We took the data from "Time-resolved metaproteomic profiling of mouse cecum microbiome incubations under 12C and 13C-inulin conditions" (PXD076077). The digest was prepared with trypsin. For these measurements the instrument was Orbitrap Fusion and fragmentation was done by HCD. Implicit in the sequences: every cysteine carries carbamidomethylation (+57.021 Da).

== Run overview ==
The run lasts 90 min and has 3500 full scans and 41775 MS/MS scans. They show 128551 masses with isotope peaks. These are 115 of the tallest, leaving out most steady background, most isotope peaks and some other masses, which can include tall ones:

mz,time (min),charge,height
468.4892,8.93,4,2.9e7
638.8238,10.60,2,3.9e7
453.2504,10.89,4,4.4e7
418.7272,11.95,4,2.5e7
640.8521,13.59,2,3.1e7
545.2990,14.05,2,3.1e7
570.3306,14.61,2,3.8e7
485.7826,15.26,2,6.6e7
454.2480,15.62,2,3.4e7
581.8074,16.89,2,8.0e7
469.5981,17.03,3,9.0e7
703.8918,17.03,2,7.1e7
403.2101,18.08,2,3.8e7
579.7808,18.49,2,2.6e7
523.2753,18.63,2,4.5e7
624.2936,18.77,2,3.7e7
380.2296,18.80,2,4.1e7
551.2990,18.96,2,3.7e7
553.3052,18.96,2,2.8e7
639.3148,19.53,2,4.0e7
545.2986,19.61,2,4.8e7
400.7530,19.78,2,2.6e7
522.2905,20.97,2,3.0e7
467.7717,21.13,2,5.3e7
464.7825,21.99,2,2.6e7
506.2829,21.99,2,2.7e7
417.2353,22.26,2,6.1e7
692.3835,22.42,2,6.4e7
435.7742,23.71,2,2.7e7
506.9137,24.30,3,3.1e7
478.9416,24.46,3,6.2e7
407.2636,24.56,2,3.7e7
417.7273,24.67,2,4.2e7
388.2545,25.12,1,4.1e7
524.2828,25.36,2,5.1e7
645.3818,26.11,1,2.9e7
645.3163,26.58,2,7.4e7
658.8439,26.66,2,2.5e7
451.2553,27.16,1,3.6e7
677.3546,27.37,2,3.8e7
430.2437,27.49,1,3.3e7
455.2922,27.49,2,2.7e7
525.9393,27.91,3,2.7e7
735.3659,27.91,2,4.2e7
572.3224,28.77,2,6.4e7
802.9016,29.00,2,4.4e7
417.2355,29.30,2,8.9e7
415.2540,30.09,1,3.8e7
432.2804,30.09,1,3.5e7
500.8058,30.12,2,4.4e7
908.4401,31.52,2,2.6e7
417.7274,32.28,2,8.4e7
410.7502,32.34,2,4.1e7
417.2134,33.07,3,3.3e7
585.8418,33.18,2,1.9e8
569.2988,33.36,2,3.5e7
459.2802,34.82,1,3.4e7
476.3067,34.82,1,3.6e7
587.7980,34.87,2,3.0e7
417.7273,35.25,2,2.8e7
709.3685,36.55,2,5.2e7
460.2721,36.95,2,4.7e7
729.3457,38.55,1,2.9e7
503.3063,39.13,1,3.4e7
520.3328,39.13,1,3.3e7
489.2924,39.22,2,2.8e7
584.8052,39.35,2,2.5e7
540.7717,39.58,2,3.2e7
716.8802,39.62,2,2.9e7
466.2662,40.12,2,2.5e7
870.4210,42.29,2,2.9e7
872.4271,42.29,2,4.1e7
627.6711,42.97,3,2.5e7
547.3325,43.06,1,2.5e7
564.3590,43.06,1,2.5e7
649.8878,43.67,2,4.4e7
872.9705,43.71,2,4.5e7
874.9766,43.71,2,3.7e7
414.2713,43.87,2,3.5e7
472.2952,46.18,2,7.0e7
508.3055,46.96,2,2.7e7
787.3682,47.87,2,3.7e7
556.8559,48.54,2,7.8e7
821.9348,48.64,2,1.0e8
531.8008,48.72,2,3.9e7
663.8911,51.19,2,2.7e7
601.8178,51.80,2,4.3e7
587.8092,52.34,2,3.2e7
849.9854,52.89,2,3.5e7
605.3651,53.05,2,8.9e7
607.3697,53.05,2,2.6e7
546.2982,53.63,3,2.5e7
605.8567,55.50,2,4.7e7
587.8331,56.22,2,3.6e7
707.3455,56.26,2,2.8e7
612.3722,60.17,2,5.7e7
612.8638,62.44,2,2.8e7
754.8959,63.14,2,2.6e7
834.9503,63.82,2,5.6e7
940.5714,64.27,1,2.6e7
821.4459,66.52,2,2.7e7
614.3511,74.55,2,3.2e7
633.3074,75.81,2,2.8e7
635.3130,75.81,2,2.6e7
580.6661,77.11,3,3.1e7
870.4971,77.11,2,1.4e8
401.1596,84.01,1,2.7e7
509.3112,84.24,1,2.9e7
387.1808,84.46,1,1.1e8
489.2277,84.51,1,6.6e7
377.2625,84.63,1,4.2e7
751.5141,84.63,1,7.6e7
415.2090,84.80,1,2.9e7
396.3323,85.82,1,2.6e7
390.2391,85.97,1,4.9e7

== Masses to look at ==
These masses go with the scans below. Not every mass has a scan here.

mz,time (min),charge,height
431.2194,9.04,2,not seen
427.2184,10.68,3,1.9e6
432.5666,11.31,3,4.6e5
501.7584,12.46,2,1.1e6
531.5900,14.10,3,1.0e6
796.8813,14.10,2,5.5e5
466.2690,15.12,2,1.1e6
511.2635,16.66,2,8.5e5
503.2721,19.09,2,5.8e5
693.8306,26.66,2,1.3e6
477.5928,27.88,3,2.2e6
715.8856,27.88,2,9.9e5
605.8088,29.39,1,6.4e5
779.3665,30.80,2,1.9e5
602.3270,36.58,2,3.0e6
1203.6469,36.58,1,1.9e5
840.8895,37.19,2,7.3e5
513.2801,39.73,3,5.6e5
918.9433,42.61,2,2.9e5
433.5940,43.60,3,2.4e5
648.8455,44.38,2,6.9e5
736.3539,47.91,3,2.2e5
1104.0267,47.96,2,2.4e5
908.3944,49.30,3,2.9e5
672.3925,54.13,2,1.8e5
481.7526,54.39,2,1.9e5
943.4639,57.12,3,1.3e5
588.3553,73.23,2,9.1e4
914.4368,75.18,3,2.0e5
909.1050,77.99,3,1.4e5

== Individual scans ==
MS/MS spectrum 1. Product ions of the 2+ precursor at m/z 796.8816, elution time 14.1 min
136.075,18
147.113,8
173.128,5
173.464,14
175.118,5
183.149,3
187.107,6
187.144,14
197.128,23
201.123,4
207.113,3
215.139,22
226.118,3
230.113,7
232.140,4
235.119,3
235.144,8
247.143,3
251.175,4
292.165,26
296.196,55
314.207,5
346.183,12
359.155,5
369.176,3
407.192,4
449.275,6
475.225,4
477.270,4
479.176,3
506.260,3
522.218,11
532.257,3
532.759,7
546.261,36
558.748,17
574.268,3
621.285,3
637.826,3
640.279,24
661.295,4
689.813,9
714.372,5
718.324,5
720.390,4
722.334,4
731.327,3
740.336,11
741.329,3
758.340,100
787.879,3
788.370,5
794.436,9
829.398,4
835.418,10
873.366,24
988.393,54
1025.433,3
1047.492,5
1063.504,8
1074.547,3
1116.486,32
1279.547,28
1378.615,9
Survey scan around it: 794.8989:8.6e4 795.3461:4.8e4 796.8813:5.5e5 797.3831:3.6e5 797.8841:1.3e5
Putative peptide: ITVYKDDPDAENGR (prob. 0.99)
Assigned peaks: 758.340 (y7); 296.196 (b3-H2O); 988.393 (y9); 546.261 (y5); 1116.486 (y10); 1279.547 (y11); 292.165 (internal YK); 640.279 (y11 2+); 873.366 (y8); 197.128 (b2-H2O); 215.139 (b2); 136.075 (Imm-Y); 558.748 (y10 2+); 187.144 (a2); 346.183 (y3); 740.336 (y13 2+); 522.218 (internal YKDD); 835.418 (b7); 1378.615 (y12); 689.813 (y12 2+); 449.275 (a4); 788.370 (precursor-NH3 2+); 175.118 (y1); 359.155 (internal KDD); 173.128 (internal TV-CO); 1047.492 (b9); 314.207 (b3); 475.225 (y4); 232.140 (y2); 407.192 (internal YKD); 720.390 (b6); 201.123 (internal TV); 477.270 (b4); 787.879 (precursor-H2O 2+); 506.260 (internal VYKD); 731.327 (y13-H2O 2+)

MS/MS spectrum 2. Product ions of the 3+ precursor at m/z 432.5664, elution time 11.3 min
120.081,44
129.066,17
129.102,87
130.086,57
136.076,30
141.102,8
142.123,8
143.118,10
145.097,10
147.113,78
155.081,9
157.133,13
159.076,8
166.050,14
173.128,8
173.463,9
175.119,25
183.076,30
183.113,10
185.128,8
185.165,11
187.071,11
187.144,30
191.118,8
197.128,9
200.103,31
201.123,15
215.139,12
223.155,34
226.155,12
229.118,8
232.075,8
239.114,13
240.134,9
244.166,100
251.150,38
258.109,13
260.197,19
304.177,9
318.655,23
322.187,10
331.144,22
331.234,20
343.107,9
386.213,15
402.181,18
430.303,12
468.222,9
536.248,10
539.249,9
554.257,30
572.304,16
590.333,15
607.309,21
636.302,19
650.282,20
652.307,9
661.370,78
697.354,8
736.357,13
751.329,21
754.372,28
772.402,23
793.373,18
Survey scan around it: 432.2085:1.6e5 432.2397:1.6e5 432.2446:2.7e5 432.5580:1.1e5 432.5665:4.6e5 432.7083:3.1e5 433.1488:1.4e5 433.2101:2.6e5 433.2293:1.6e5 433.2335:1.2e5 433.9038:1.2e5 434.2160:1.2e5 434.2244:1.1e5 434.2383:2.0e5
Putative peptide: HLAFNSHQTIK (prob. 0.99)
Assigned peaks: 129.102 (y1-H2O); 147.113 (y1); 130.086 (y1-NH3); 120.081 (Imm-F); 251.150 (b2); 223.155 (a2); 260.197 (y2); 322.187 (b3); 304.177 (b3-H2O)

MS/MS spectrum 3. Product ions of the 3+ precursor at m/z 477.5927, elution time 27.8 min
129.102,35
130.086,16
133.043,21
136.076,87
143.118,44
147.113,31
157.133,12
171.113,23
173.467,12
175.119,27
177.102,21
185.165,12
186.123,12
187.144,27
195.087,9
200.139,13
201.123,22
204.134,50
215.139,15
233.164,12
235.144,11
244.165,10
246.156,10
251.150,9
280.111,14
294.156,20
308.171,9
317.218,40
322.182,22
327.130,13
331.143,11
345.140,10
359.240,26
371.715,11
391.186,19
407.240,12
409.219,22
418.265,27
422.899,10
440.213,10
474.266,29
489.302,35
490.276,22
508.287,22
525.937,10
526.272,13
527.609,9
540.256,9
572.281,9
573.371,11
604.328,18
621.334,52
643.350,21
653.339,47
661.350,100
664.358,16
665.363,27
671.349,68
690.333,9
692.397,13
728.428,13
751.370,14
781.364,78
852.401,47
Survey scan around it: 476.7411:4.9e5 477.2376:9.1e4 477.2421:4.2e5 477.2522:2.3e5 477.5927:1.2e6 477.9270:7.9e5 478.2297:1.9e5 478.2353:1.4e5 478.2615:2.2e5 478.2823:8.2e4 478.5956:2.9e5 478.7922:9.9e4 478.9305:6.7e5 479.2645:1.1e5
Putative peptide: VGHLTYVGDATLGK (prob. 0.99)
Assigned peaks: 661.350 (y7); 136.076 (Imm-Y); 671.349 (b6); 204.134 (y2); 653.339 (b6-H2O); 143.118 (internal LG-CO); 317.218 (y3); 129.102 (a2); 489.302 (y5); 147.113 (y1); 187.144 (internal LT-CO); 418.265 (y4); 171.113 (internal LG); 201.123 (y4-NH3 2+); 508.287 (b5); 409.219 (internal GHLT); 490.276 (b5-H2O); 294.156 (b3); 604.328 (y6); 130.086 (y1-NH3); 215.139 (internal LT); 407.240 (b4); 186.123 (y2-H2O); 345.140 (internal GDAT); 195.087 (internal GH); 308.171 (internal GHL); 251.150 (internal HL)

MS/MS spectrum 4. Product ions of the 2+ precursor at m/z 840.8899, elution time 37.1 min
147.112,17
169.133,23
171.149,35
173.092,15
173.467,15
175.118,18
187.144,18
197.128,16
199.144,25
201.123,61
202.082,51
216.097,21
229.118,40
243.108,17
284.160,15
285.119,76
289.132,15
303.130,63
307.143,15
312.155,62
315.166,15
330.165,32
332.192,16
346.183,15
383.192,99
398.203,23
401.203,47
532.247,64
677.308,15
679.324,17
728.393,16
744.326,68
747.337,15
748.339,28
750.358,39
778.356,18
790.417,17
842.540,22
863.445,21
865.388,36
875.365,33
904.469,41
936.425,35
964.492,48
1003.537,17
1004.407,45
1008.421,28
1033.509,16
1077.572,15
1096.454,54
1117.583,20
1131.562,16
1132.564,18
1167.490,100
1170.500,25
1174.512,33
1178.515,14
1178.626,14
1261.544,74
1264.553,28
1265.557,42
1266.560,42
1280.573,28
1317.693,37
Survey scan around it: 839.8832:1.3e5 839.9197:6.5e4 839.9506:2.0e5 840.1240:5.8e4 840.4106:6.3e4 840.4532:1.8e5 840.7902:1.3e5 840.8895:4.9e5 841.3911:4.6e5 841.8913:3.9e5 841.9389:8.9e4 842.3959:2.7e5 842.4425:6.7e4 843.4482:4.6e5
Putative peptide: DLTAIACASTSEENAK (prob. 0.99)
Assigned peaks: 1167.490 (y11); 383.192 (b4-H2O); 312.155 (b3-H2O); 201.123 (a2); 1096.454 (y10); 401.203 (b4); 229.118 (b2); 865.388 (y8); 936.425 (y9); 330.165 (b3); 1280.573 (y12); 778.356 (y7); 147.112 (y1); 332.192 (y3); 315.166 (y3-NH3); 677.308 (y6)
Likely co-fragmented peptide: VVATETITLASTESGAK, charge 2, m/z 839.45; its peaks: 199.144 (b2); 679.324 (y7); 750.358 (y8); 863.445 (y9); 964.492 (y10); 1077.572 (y11); 1178.626 (y12)

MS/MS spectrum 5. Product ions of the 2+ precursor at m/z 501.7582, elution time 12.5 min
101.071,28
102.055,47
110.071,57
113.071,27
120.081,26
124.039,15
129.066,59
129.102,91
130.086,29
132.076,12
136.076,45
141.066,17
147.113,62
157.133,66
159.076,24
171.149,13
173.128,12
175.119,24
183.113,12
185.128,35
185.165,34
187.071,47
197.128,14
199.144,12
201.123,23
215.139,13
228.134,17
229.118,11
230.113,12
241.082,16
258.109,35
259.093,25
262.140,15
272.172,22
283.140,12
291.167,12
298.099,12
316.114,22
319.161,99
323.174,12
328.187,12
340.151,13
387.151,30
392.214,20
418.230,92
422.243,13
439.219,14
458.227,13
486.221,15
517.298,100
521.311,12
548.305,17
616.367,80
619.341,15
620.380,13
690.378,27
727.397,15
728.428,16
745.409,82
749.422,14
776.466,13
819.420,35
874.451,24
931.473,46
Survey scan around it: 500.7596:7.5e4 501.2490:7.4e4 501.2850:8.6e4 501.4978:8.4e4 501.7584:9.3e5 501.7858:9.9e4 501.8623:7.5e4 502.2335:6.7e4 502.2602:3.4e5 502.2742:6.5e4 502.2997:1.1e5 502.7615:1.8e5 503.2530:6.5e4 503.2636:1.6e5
Putative peptide: AGEEVVVGDK (prob. 0.99)
Assigned peaks: 517.298 (y5); 319.161 (y3); 418.230 (y4); 129.102 (y1-H2O); 745.409 (y7); 616.367 (y6); 147.113 (y1); 129.066 (b2); 187.071 (internal GE); 102.055 (Imm-E); 931.473 (y9); 258.109 (b3); 387.151 (b4); 130.086 (y1-NH3); 101.071 (a2); 259.093 (internal EE); 874.451 (y8); 159.076 (internal GE-CO); 201.123 (internal EV-CO); 316.114 (internal GEE); 241.082 (internal EE-H2O); 727.397 (y7-H2O); 486.221 (b5); 262.140 (y2); 171.149 (internal VV-CO); 458.227 (a5); 230.113 (a3); 199.144 (internal VV); 328.187 (internal EVV); 229.118 (internal EV)

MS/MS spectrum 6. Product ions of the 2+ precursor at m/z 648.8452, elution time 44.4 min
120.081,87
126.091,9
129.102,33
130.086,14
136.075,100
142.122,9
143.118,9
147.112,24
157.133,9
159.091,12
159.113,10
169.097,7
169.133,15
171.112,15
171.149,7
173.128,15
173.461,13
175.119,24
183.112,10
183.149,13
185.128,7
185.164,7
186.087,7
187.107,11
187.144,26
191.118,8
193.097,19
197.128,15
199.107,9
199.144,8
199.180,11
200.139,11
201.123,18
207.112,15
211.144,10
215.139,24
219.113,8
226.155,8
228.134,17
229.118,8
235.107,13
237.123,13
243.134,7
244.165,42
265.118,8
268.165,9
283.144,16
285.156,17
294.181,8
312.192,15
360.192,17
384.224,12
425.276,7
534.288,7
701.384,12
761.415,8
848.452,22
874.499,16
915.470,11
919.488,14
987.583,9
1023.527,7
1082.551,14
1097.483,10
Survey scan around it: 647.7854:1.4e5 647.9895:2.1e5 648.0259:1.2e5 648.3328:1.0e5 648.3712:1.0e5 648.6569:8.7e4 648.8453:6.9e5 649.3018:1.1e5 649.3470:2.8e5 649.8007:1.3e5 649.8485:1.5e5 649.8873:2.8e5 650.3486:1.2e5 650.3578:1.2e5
Putative peptide: LTYAFADATVPK (prob. 0.99)
Assigned peaks: 136.075 (Imm-Y); 120.081 (Imm-F); 244.165 (y2); 129.102 (y1-H2O); 187.144 (a2); 215.139 (b2); 147.112 (y1); 848.452 (y8); 201.123 (internal TV); 360.192 (b3-H2O); 197.128 (b2-H2O); 173.128 (internal TV-CO); 207.112 (internal YA-CO); 919.488 (y9); 130.086 (y1-NH3); 1082.551 (y10); 235.107 (internal YA); 237.123 (internal TY-CO); 701.384 (y7); 183.112 (internal TV-H2O); 219.113 (internal AF); 226.155 (y2-H2O); 191.118 (internal AF-CO); 265.118 (internal TY)

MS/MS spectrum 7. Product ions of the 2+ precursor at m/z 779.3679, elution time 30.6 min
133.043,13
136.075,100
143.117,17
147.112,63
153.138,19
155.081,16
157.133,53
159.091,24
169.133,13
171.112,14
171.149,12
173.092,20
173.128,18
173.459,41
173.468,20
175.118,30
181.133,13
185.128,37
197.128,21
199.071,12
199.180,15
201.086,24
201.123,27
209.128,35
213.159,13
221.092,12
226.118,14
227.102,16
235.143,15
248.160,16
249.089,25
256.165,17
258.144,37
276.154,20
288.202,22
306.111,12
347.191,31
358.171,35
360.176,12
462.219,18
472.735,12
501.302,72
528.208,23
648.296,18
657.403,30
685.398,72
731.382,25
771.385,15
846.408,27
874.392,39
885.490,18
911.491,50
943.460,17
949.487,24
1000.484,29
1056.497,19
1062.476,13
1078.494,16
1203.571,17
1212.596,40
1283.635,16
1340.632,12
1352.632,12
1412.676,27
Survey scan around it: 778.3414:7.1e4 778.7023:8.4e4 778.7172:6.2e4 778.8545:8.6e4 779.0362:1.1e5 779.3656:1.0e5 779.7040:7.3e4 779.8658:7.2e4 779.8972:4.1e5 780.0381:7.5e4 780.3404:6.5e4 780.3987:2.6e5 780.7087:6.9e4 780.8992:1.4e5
Putative peptide: ALMGDSSDNYPGVTK via the M+3 peak (prob. 0.30) / something else (prob. 0.70)
Assigned peaks: 136.075 (Imm-Y); 501.302 (y5); 147.112 (y1); 157.133 (a2); 185.128 (b2); 258.144 (internal GVT); 248.160 (y2)

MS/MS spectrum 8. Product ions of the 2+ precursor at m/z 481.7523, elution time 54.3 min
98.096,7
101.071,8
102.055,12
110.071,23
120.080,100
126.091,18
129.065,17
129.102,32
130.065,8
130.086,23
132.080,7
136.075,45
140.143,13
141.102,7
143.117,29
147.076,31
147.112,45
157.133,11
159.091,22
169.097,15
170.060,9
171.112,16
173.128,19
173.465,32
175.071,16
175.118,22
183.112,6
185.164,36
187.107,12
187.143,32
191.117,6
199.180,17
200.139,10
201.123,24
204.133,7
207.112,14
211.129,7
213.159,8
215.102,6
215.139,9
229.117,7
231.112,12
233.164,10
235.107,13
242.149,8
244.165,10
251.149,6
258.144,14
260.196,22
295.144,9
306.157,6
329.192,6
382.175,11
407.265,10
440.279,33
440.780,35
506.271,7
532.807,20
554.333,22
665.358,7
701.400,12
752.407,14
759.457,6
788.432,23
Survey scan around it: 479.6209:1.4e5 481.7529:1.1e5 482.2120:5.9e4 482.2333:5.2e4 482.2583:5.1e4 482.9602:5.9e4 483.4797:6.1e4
Putative peptide: SSSFFFIK (prob. 0.99)
Assigned peaks: 120.080 (Imm-F); 147.112 (y1); 129.102 (y1-H2O); 147.076 (a2); 788.432 (y6); 130.086 (y1-NH3); 260.196 (y2); 554.333 (y4); 175.071 (b2); 701.400 (y5); 382.175 (internal SFF); 407.265 (y3)

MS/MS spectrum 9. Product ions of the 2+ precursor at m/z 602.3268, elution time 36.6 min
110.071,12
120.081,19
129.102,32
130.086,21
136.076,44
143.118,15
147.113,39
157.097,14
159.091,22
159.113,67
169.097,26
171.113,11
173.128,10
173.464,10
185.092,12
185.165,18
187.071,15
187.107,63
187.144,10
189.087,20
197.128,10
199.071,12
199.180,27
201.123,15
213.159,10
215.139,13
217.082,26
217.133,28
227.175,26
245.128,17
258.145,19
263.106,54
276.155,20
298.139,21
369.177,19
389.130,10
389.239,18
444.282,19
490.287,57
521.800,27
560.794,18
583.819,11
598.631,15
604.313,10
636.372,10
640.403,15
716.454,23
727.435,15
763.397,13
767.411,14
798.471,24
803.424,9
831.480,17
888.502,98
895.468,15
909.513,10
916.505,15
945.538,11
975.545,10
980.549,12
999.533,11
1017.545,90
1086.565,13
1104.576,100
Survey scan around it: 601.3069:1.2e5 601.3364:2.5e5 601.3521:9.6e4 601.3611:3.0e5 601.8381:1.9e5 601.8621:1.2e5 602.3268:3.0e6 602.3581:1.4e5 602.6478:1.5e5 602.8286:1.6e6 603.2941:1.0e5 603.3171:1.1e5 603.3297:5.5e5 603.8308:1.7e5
Putative peptide: VSEGDIITIEK (prob. 0.99)
Assigned peaks: 1104.576 (y10); 888.502 (y8); 1017.545 (y9); 159.113 (a2); 187.107 (b2); 490.287 (y4); 147.113 (y1); 129.102 (y1-H2O); 199.180 (internal II-CO); 227.175 (internal II); 217.082 (internal SE); 169.097 (b2-H2O); 716.454 (y6); 130.086 (y1-NH3); 298.139 (b3-H2O); 189.087 (internal SE-CO); 276.155 (y2); 258.145 (y2-H2O); 389.239 (y3); 831.480 (y7); 187.071 (internal EG); 215.139 (internal IT); 1086.565 (y10-H2O); 199.071 (internal SE-H2O); 999.533 (y9-H2O); 389.130 (internal SEGD); 197.128 (internal IT-H2O); 187.144 (internal IT-CO)

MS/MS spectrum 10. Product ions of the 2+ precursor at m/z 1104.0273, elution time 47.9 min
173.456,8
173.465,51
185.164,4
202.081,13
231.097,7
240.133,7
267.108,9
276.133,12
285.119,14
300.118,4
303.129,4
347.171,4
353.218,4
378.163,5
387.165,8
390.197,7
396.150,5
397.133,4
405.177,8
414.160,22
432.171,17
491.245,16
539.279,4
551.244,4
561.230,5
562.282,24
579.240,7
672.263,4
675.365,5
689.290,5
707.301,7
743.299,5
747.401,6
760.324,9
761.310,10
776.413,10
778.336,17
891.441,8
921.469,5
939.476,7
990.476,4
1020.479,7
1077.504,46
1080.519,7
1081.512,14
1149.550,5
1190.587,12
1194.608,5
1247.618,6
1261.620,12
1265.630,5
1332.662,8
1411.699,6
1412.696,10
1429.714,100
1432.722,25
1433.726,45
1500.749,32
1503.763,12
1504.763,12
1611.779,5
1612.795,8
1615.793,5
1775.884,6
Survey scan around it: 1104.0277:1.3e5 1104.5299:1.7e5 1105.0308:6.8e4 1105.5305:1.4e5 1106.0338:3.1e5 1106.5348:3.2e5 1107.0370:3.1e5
Putative peptide: NSTEFQAPAAIGEDTIATNEK (prob. 0.99)
Assigned peaks: 1429.714 (y14); 1077.504 (y10); 1500.749 (y15); 562.282 (y5); 414.160 (b4-H2O); 432.171 (b4); 778.336 (b7); 491.245 (y4); 285.119 (b3-H2O); 202.081 (b2); 276.133 (internal FQ); 1190.587 (y11); 1261.620 (y12); 1412.696 (y14-NH3); 776.413 (y7); 761.310 (b7-NH3); 760.324 (b7-H2O); 387.165 (internal EFQ-H2O); 405.177 (internal EFQ); 1612.795 (y16-NH3 13C); 891.441 (y8); 1332.662 (y13); 707.301 (b6); 1020.479 (y9); 231.097 (internal TE); 240.133 (internal APA); 390.197 (y3); 579.240 (b5); 1775.884 (y17); 1411.699 (y14-H2O); 675.365 (y6); 561.230 (b5-H2O); 378.163 (internal TEF); 1611.779 (y16-NH3); 689.290 (b6-H2O); 551.244 (a5); 347.171 (internal FQA); 353.218 (internal PAAI); 303.129 (b3); 539.279 (internal PAAIGE)

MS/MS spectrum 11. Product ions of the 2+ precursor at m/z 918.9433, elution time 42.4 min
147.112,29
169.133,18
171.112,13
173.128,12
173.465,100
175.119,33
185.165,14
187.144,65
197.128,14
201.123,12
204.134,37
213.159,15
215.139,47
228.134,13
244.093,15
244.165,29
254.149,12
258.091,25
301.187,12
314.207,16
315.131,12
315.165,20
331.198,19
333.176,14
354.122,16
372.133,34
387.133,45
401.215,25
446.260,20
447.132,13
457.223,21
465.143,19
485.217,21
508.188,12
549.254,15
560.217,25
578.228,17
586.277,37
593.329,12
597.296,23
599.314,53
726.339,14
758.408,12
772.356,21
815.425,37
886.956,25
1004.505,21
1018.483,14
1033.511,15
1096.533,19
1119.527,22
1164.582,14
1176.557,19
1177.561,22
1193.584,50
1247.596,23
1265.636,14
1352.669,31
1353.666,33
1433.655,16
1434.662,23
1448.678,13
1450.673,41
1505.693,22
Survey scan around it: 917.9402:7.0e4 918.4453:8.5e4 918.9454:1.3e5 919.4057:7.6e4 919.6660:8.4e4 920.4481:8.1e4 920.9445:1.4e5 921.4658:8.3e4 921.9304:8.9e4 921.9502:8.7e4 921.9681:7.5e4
Putative peptide: M[+15.9949]SHISTGGGASLEFLEGK (prob. 0.95)
Assigned peaks: 204.134 (y2); 372.133 (b3); 1353.666 (y14 13C); 1352.669 (y14); 147.112 (y1); 457.223 (a4); 485.217 (b4); 315.165 (y3-H2O); 446.260 (y4); 354.122 (b3-H2O); 549.254 (b12-H2O 2+); 1033.511 (y10-NH3); 1265.636 (y13); 1164.582 (y12); 333.176 (y3); 593.329 (y5)

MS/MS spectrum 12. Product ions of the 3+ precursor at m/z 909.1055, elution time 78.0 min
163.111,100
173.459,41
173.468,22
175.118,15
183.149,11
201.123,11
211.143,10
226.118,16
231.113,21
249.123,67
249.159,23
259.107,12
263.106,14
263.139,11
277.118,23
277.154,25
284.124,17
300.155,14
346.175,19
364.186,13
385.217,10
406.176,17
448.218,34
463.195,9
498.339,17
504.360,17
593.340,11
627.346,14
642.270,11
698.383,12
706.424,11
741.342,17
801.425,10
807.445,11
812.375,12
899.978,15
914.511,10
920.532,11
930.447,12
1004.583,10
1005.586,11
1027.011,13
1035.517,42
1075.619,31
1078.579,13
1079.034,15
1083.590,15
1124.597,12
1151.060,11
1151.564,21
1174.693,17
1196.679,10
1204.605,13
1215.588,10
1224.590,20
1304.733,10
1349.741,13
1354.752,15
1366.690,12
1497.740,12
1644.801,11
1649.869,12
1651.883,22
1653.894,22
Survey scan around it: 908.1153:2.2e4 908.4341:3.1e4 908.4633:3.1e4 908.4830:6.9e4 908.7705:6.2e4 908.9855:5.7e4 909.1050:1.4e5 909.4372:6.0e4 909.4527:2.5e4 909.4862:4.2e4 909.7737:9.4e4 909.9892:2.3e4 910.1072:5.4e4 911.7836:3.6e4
Putative peptide: EFFGSSPLSQFMDQTNPLAELTHK via the M+1 peak (prob. 0.90)
Assigned peaks: 249.123 (a2); 1035.517 (y18 2+); 277.118 (b2); 1151.564 (y21 2+ 13C); 1224.590 (y22 2+); 406.176 (b3-H2O); 1079.034 (y19 2+); 627.346 (y5); 1027.011 (y18-NH3 2+); 930.447 (y16 2+); 1366.690 (y12); 698.383 (y6); 259.107 (b2-H2O); 1497.740 (y13); 1151.060 (y21 2+); 1644.801 (y14); 1215.588 (y22-H2O 2+); 385.217 (y3); 463.195 (b4-H2O)

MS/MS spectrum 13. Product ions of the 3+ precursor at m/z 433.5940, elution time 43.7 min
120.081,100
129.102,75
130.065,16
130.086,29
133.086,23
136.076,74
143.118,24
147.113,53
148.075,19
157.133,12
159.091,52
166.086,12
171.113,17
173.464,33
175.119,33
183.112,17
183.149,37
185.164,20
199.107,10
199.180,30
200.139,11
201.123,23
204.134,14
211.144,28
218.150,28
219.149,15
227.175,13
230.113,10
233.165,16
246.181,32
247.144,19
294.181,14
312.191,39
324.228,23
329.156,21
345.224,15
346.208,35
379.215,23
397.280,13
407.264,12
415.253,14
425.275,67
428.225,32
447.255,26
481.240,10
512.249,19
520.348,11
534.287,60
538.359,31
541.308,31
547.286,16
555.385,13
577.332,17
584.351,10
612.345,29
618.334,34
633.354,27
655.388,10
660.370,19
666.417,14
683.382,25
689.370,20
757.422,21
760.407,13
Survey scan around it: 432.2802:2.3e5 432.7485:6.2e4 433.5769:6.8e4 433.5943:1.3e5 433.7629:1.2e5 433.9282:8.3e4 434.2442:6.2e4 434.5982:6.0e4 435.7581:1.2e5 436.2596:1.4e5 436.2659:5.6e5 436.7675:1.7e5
Putative peptide: TPLLIQVSTGAAK (prob. 0.99)
Assigned peaks: 129.102 (y1-H2O); 425.275 (b4); 534.287 (y6); 147.113 (y1); 312.191 (b3); 346.208 (y4); 538.359 (b5); 130.086 (y1-NH3); 218.150 (y2); 633.354 (y7); 447.255 (y5); 324.228 (internal PLL); 201.123 (y2-NH3); 171.113 (a2); 666.417 (b6); 294.181 (b3-H2O); 397.280 (a4); 407.264 (b4-H2O); 200.139 (y2-H2O); 520.348 (b5-H2O); 230.113 (internal TGA); 199.107 (b2)

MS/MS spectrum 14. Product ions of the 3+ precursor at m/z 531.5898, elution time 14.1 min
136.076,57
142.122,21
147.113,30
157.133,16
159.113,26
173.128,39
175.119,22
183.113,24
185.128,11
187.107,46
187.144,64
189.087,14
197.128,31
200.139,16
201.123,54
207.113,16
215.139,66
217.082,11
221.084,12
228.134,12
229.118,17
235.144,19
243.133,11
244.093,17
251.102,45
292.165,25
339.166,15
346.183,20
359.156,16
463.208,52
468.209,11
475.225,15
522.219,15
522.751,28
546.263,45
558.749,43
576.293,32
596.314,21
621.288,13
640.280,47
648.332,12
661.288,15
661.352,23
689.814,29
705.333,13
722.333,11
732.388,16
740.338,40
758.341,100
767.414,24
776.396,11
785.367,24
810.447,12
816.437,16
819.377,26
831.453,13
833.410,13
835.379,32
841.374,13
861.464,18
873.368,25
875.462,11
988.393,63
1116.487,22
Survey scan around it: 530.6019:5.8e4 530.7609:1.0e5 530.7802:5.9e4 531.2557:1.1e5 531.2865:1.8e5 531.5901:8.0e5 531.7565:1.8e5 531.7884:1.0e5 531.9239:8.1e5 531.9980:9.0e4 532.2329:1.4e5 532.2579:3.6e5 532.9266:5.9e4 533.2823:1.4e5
Same neutral mass as scan 1, in a different charge state and at about the same time. Shared peaks include that scan's y7, y8, y9, y10, y10 2+, y11 2+, y12 2+ and y13 2+.
Putative peptide: ITVYKDDPDAENGR (prob. 0.99)
Assigned peaks: 758.341 (y7); 215.139 (b2); 187.144 (a2); 988.393 (y9); 136.076 (Imm-Y); 201.123 (internal TV); 640.280 (y11 2+); 546.263 (y5); 558.749 (y10 2+); 740.338 (y13 2+); 173.128 (internal TV-CO); 197.128 (b2-H2O); 689.814 (y12 2+); 292.165 (internal YK); 873.368 (y8); 183.113 (internal TV-H2O); 1116.487 (y10); 175.119 (y1); 346.183 (y3); 244.093 (internal EN); 359.156 (internal KDD); 475.225 (y4); 661.288 (y6); 522.219 (internal YKDD)

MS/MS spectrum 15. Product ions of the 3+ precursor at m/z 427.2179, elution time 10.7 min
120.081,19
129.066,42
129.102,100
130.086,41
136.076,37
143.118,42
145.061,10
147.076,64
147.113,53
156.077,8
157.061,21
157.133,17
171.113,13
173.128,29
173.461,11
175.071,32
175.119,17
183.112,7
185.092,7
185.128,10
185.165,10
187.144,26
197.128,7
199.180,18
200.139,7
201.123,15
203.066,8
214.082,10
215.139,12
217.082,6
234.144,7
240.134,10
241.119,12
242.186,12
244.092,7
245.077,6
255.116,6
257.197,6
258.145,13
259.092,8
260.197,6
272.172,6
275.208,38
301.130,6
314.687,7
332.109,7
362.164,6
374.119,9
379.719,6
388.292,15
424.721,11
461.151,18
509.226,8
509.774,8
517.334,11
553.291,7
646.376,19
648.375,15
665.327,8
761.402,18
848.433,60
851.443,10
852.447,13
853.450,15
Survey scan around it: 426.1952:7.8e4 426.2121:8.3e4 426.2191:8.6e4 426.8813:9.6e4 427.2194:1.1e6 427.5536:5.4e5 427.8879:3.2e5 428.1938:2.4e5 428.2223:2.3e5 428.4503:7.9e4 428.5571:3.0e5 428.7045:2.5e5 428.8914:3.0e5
Putative peptide: SSSGLSDEEIKK (prob. 0.99)
Assigned peaks: 129.102 (y1-H2O); 147.076 (a2); 848.433 (y7); 147.113 (y1); 130.086 (y1-NH3); 275.208 (y2); 175.071 (b2); 157.061 (b2-H2O); 646.376 (y5); 461.151 (internal SDEE); 761.402 (y6); 388.292 (y3); 258.145 (internal SGL); 424.721 (y7 2+); 517.334 (y4); 240.134 (internal SGL-H2O); 374.119 (internal DEE); 509.774 (y9 2+); 553.291 (y10 2+); 314.687 (y5-H2O 2+); 332.109 (internal SDE); 244.092 (b3-H2O); 257.197 (y2-H2O)

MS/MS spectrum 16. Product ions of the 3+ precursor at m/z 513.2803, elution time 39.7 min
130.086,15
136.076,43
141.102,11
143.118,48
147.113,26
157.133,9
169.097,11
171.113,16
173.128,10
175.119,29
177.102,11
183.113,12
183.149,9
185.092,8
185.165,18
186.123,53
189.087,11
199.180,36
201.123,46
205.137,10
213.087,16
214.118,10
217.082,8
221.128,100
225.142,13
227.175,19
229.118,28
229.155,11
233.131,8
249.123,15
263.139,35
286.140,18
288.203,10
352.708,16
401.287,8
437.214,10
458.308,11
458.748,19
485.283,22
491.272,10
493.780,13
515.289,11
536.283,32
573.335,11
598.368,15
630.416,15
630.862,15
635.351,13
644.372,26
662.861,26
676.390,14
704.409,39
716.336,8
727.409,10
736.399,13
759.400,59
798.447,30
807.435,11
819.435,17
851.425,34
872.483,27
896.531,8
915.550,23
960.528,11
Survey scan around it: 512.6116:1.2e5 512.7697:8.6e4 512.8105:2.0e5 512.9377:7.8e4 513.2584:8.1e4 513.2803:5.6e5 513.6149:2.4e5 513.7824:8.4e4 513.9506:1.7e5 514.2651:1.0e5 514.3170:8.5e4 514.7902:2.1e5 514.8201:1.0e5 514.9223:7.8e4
Putative peptide: NVGLGHGNLGAM[+15.9949]LLR (prob. 0.90)
Assigned peaks: 186.123 (a2); 175.119 (y1); 662.861 (y13 2+); 630.862 (y13-CH4SO 2+); 960.528 (y9); 214.118 (b2); 288.203 (y2); 401.287 (y3); 896.531 (y9-CH4SO)

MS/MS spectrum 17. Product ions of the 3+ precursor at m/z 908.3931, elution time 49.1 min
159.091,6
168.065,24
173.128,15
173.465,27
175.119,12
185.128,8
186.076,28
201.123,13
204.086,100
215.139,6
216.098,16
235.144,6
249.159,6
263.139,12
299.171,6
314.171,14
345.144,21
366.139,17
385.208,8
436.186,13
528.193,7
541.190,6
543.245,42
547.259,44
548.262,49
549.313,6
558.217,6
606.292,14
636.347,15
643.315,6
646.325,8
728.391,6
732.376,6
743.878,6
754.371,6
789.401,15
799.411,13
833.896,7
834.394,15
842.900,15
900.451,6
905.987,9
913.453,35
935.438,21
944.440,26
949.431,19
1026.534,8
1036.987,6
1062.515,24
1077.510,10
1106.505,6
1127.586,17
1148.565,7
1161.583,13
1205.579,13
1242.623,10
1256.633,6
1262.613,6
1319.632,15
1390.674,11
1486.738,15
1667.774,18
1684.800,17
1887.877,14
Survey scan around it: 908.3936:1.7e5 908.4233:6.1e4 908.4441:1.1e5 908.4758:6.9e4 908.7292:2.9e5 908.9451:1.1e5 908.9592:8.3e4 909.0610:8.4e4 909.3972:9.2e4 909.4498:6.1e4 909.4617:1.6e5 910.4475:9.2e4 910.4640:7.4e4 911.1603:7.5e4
Putative peptide: QADNETINYSNFLR carrying about 1038 Da of N-glycan of unsettled composition (prob. 0.90)
Assigned peaks: 204.086 (HexNAc oxonium); 913.453 (y7); 186.076 (HexNAc-H2O oxonium); 944.440 (Y1 2+); 168.065 (HexNAc-2H2O oxonium); 1127.586 (y9); 1684.800 (Y0); 366.139 (HexHexNAc oxonium); 636.347 (y5); 842.900 (Y0 2+); 1887.877 (Y1); 799.411 (y6); 175.119 (y1); 1026.534 (y8); 528.193 (Hex2HexNAc oxonium); 549.313 (y4); 541.190 (b5-NH3); 1256.633 (y10); 558.217 (b5)

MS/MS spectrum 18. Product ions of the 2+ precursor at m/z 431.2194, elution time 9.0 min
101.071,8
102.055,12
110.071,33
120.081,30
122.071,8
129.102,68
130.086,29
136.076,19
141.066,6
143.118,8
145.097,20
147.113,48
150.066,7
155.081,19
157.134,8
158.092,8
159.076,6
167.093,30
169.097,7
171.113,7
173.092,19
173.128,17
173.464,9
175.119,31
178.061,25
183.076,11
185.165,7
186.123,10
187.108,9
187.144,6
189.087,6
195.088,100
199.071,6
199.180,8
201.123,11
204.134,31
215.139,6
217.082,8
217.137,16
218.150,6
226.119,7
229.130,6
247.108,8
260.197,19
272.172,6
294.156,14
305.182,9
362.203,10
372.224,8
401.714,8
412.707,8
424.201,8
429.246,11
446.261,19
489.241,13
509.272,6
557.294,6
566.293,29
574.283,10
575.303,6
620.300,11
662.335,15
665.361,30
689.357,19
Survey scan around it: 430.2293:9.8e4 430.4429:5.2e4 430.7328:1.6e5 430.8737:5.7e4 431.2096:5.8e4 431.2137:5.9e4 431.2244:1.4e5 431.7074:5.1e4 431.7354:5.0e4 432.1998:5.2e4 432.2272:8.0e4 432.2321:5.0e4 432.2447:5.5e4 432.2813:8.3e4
Putative peptide: TGQEEGLK (prob. 0.60) / TANDAELK (prob. 0.25) / something else (prob. 0.15)
Assigned peaks, taking the likeliest candidate: 129.102 (y1-H2O); 147.113 (y1); 130.086 (y1-NH3); 260.197 (y2); 446.261 (y4); 102.055 (Imm-E); 101.071 (Imm-Q); 557.294 (y5-H2O); 159.076 (b2); 141.066 (b2-H2O); 575.303 (y5)

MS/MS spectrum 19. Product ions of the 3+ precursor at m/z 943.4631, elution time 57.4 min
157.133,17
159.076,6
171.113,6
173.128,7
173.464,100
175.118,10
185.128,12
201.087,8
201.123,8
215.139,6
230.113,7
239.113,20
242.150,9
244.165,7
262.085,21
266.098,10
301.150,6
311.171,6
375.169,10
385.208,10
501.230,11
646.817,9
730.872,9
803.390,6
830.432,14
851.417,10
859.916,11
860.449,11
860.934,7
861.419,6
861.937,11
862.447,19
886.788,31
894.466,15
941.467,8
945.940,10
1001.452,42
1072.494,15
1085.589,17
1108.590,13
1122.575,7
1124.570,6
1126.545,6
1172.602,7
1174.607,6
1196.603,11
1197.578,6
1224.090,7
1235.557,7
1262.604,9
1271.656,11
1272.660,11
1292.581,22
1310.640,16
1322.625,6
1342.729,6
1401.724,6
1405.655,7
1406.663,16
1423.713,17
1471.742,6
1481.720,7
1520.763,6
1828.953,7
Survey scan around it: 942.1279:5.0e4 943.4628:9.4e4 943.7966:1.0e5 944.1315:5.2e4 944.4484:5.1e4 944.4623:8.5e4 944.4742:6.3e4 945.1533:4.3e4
Putative peptide: AIAEAE[+14.0157]AYHGPSLVIGYAPCEMHSIK (prob. 0.25) / something else (prob. 0.75)
Assigned peaks: 1001.452 (y8); 1292.581 (y11); 1423.713 (b14); 157.133 (a2); 1072.494 (y9); 185.128 (b2); 501.230 (y8 2+); 385.208 (b4); 1235.557 (y10); 1405.655 (y12); 1322.625 (y24 2+)

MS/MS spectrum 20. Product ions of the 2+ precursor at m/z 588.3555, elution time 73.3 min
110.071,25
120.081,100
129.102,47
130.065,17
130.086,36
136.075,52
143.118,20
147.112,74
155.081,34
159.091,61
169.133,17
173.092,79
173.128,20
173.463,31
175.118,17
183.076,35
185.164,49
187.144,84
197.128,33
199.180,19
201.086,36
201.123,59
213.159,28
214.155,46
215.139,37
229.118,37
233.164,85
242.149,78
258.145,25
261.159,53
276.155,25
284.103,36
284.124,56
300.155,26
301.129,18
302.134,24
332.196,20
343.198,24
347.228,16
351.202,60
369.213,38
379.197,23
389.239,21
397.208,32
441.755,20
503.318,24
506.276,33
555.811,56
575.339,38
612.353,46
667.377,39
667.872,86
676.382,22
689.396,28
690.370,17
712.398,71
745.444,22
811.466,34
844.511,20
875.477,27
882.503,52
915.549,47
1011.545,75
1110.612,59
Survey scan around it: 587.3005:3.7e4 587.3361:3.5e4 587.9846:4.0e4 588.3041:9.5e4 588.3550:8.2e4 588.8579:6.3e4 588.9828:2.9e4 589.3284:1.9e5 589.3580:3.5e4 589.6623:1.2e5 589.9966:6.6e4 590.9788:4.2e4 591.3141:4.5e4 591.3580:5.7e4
Putative peptide: FLAVGDLISLK (prob. 0.98)
Assigned peaks: 120.081 (Imm-F); 233.164 (a2); 147.112 (y1); 261.159 (b2); 129.102 (y1-H2O); 915.549 (y9); 130.086 (y1-NH3); 811.466 (b8-H2O); 745.444 (y7); 844.511 (y8); 332.196 (b3); 347.228 (y3)
Likely co-fragmented peptide: EATLQIVEAVHSVLEK, charge 3, m/z 589.33; its peaks: 201.086 (b2); 276.155 (y2); 302.134 (b3); 389.239 (y3); 575.339 (y5); 712.398 (y6); 882.503 (y8); 1011.545 (y9); 1110.612 (y10)

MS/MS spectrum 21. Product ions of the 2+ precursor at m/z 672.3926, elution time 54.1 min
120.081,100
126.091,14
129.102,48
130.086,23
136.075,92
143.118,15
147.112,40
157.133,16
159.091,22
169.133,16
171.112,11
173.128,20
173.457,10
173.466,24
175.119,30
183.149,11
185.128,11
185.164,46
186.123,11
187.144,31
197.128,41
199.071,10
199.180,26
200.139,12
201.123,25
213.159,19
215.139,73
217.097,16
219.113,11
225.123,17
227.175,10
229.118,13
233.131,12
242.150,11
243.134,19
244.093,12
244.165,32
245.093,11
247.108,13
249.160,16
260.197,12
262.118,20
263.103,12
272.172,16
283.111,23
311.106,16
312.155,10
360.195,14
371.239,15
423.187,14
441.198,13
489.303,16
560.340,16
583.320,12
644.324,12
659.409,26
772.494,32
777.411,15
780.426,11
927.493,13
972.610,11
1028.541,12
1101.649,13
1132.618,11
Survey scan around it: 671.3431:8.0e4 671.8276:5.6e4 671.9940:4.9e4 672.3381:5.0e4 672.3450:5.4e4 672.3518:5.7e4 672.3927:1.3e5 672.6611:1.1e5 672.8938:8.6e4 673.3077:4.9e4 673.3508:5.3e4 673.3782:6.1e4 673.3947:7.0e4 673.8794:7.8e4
Putative peptide: EIESLIVATQIK (prob. 0.99)
Assigned peaks: 215.139 (a2); 129.102 (y1-H2O); 147.112 (y1); 772.494 (y7); 659.409 (y6); 130.086 (y1-NH3); 243.134 (b2); 225.123 (b2-H2O); 560.340 (y5); 489.303 (y4); 441.198 (b4-H2O); 1101.649 (y10); 260.197 (y2); 972.610 (y9)

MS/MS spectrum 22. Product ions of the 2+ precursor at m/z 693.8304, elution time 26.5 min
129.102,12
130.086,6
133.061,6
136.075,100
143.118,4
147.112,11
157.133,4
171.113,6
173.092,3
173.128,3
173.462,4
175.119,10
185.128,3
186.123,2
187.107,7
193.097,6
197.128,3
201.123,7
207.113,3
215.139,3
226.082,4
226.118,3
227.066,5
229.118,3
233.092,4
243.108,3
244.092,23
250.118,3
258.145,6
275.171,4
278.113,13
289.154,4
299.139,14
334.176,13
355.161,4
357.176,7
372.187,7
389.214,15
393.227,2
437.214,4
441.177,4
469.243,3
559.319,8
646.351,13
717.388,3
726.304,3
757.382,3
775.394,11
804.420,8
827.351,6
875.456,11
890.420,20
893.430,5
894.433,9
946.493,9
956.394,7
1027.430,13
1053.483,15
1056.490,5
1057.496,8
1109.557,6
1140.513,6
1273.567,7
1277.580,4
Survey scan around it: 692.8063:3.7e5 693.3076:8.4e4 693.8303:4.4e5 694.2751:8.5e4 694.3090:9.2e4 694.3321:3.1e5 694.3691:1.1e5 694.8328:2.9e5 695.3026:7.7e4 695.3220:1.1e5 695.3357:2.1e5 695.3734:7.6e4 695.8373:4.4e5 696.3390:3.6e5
Putative peptide: LGYYDESGINQK (prob. 0.99)
Assigned peaks: 136.075 (Imm-Y); 890.420 (y8); 389.214 (y3); 1053.483 (y9); 646.351 (y6); 334.176 (b3); 129.102 (y1-H2O); 147.112 (y1); 775.394 (y7); 559.319 (y5); 372.187 (y3-NH3); 1273.567 (y11); 258.145 (y2-NH3); 171.113 (b2); 130.086 (y1-NH3); 275.171 (y2); 143.118 (a2); 757.382 (y7-H2O); 243.108 (internal NQ)

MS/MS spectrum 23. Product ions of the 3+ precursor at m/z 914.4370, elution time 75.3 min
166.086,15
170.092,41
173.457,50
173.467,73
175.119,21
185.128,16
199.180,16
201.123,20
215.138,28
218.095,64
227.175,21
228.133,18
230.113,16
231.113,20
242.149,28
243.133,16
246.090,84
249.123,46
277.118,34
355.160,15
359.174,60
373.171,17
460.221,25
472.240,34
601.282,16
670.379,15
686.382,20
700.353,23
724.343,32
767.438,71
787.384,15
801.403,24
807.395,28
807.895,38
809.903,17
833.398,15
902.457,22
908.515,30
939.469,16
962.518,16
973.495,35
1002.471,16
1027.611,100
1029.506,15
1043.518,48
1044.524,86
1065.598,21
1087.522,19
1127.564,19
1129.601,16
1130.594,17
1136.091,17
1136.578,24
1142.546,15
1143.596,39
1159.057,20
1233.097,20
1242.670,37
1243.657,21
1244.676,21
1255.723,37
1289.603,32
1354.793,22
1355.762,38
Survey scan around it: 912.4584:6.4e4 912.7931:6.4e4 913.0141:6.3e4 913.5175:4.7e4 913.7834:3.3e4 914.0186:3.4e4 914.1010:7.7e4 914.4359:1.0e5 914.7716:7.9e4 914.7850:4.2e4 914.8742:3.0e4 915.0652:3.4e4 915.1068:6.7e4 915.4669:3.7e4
Putative peptide: EFFGSSPLSQFM[+15.9949]DQTNPLAELTHK via the M+1 peak (prob. 0.60) / something else (prob. 0.40)
Assigned peaks: 1043.518 (y18 2+); 249.123 (a2); 277.118 (b2); 908.515 (y8); 1159.057 (y21 2+)

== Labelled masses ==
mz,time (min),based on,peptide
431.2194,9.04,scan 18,TGQEEGLK (uncertain)
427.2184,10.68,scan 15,SSSGLSDEEIKK
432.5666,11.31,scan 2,HLAFNSHQTIK
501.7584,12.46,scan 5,AGEEVVVGDK
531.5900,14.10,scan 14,ITVYKDDPDAENGR
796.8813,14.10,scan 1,ITVYKDDPDAENGR
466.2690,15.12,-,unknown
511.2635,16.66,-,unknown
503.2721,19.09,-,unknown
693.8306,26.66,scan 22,LGYYDESGINQK
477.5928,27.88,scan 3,VGHLTYVGDATLGK
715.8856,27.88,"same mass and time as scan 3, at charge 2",VGHLTYVGDATLGK
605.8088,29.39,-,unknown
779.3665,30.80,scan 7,ALMGDSSDNYPGVTK via the M+3 peak (only a guess)
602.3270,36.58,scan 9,VSEGDIITIEK
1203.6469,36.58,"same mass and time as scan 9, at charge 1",VSEGDIITIEK
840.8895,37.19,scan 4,DLTAIACASTSEENAK
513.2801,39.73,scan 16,NVGLGHGNLGAM[+15.9949]LLR
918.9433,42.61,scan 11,M[+15.9949]SHISTGGGASLEFLEGK
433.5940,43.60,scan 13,TPLLIQVSTGAAK
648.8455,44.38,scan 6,LTYAFADATVPK
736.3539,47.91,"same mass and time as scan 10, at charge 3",NSTEFQAPAAIGEDTIATNEK
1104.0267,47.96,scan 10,NSTEFQAPAAIGEDTIATNEK
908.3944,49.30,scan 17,"QADNETINYSNFLR, glycosylated (about 1038 Da of glycan, composition uncertain)"
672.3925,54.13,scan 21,EIESLIVATQIK
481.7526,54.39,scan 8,SSSFFFIK
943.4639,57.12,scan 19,AIAEAE[+14.0157]AYHGPSLVIGYAPCEMHSIK (only a guess)
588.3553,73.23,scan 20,FLAVGDLISLK
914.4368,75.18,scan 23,EFFGSSPLSQFM[+15.9949]DQTNPLAELTHK via the M+1 peak (uncertain)
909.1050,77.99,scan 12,EFFGSSPLSQFMDQTNPLAELTHK via the M+1 peak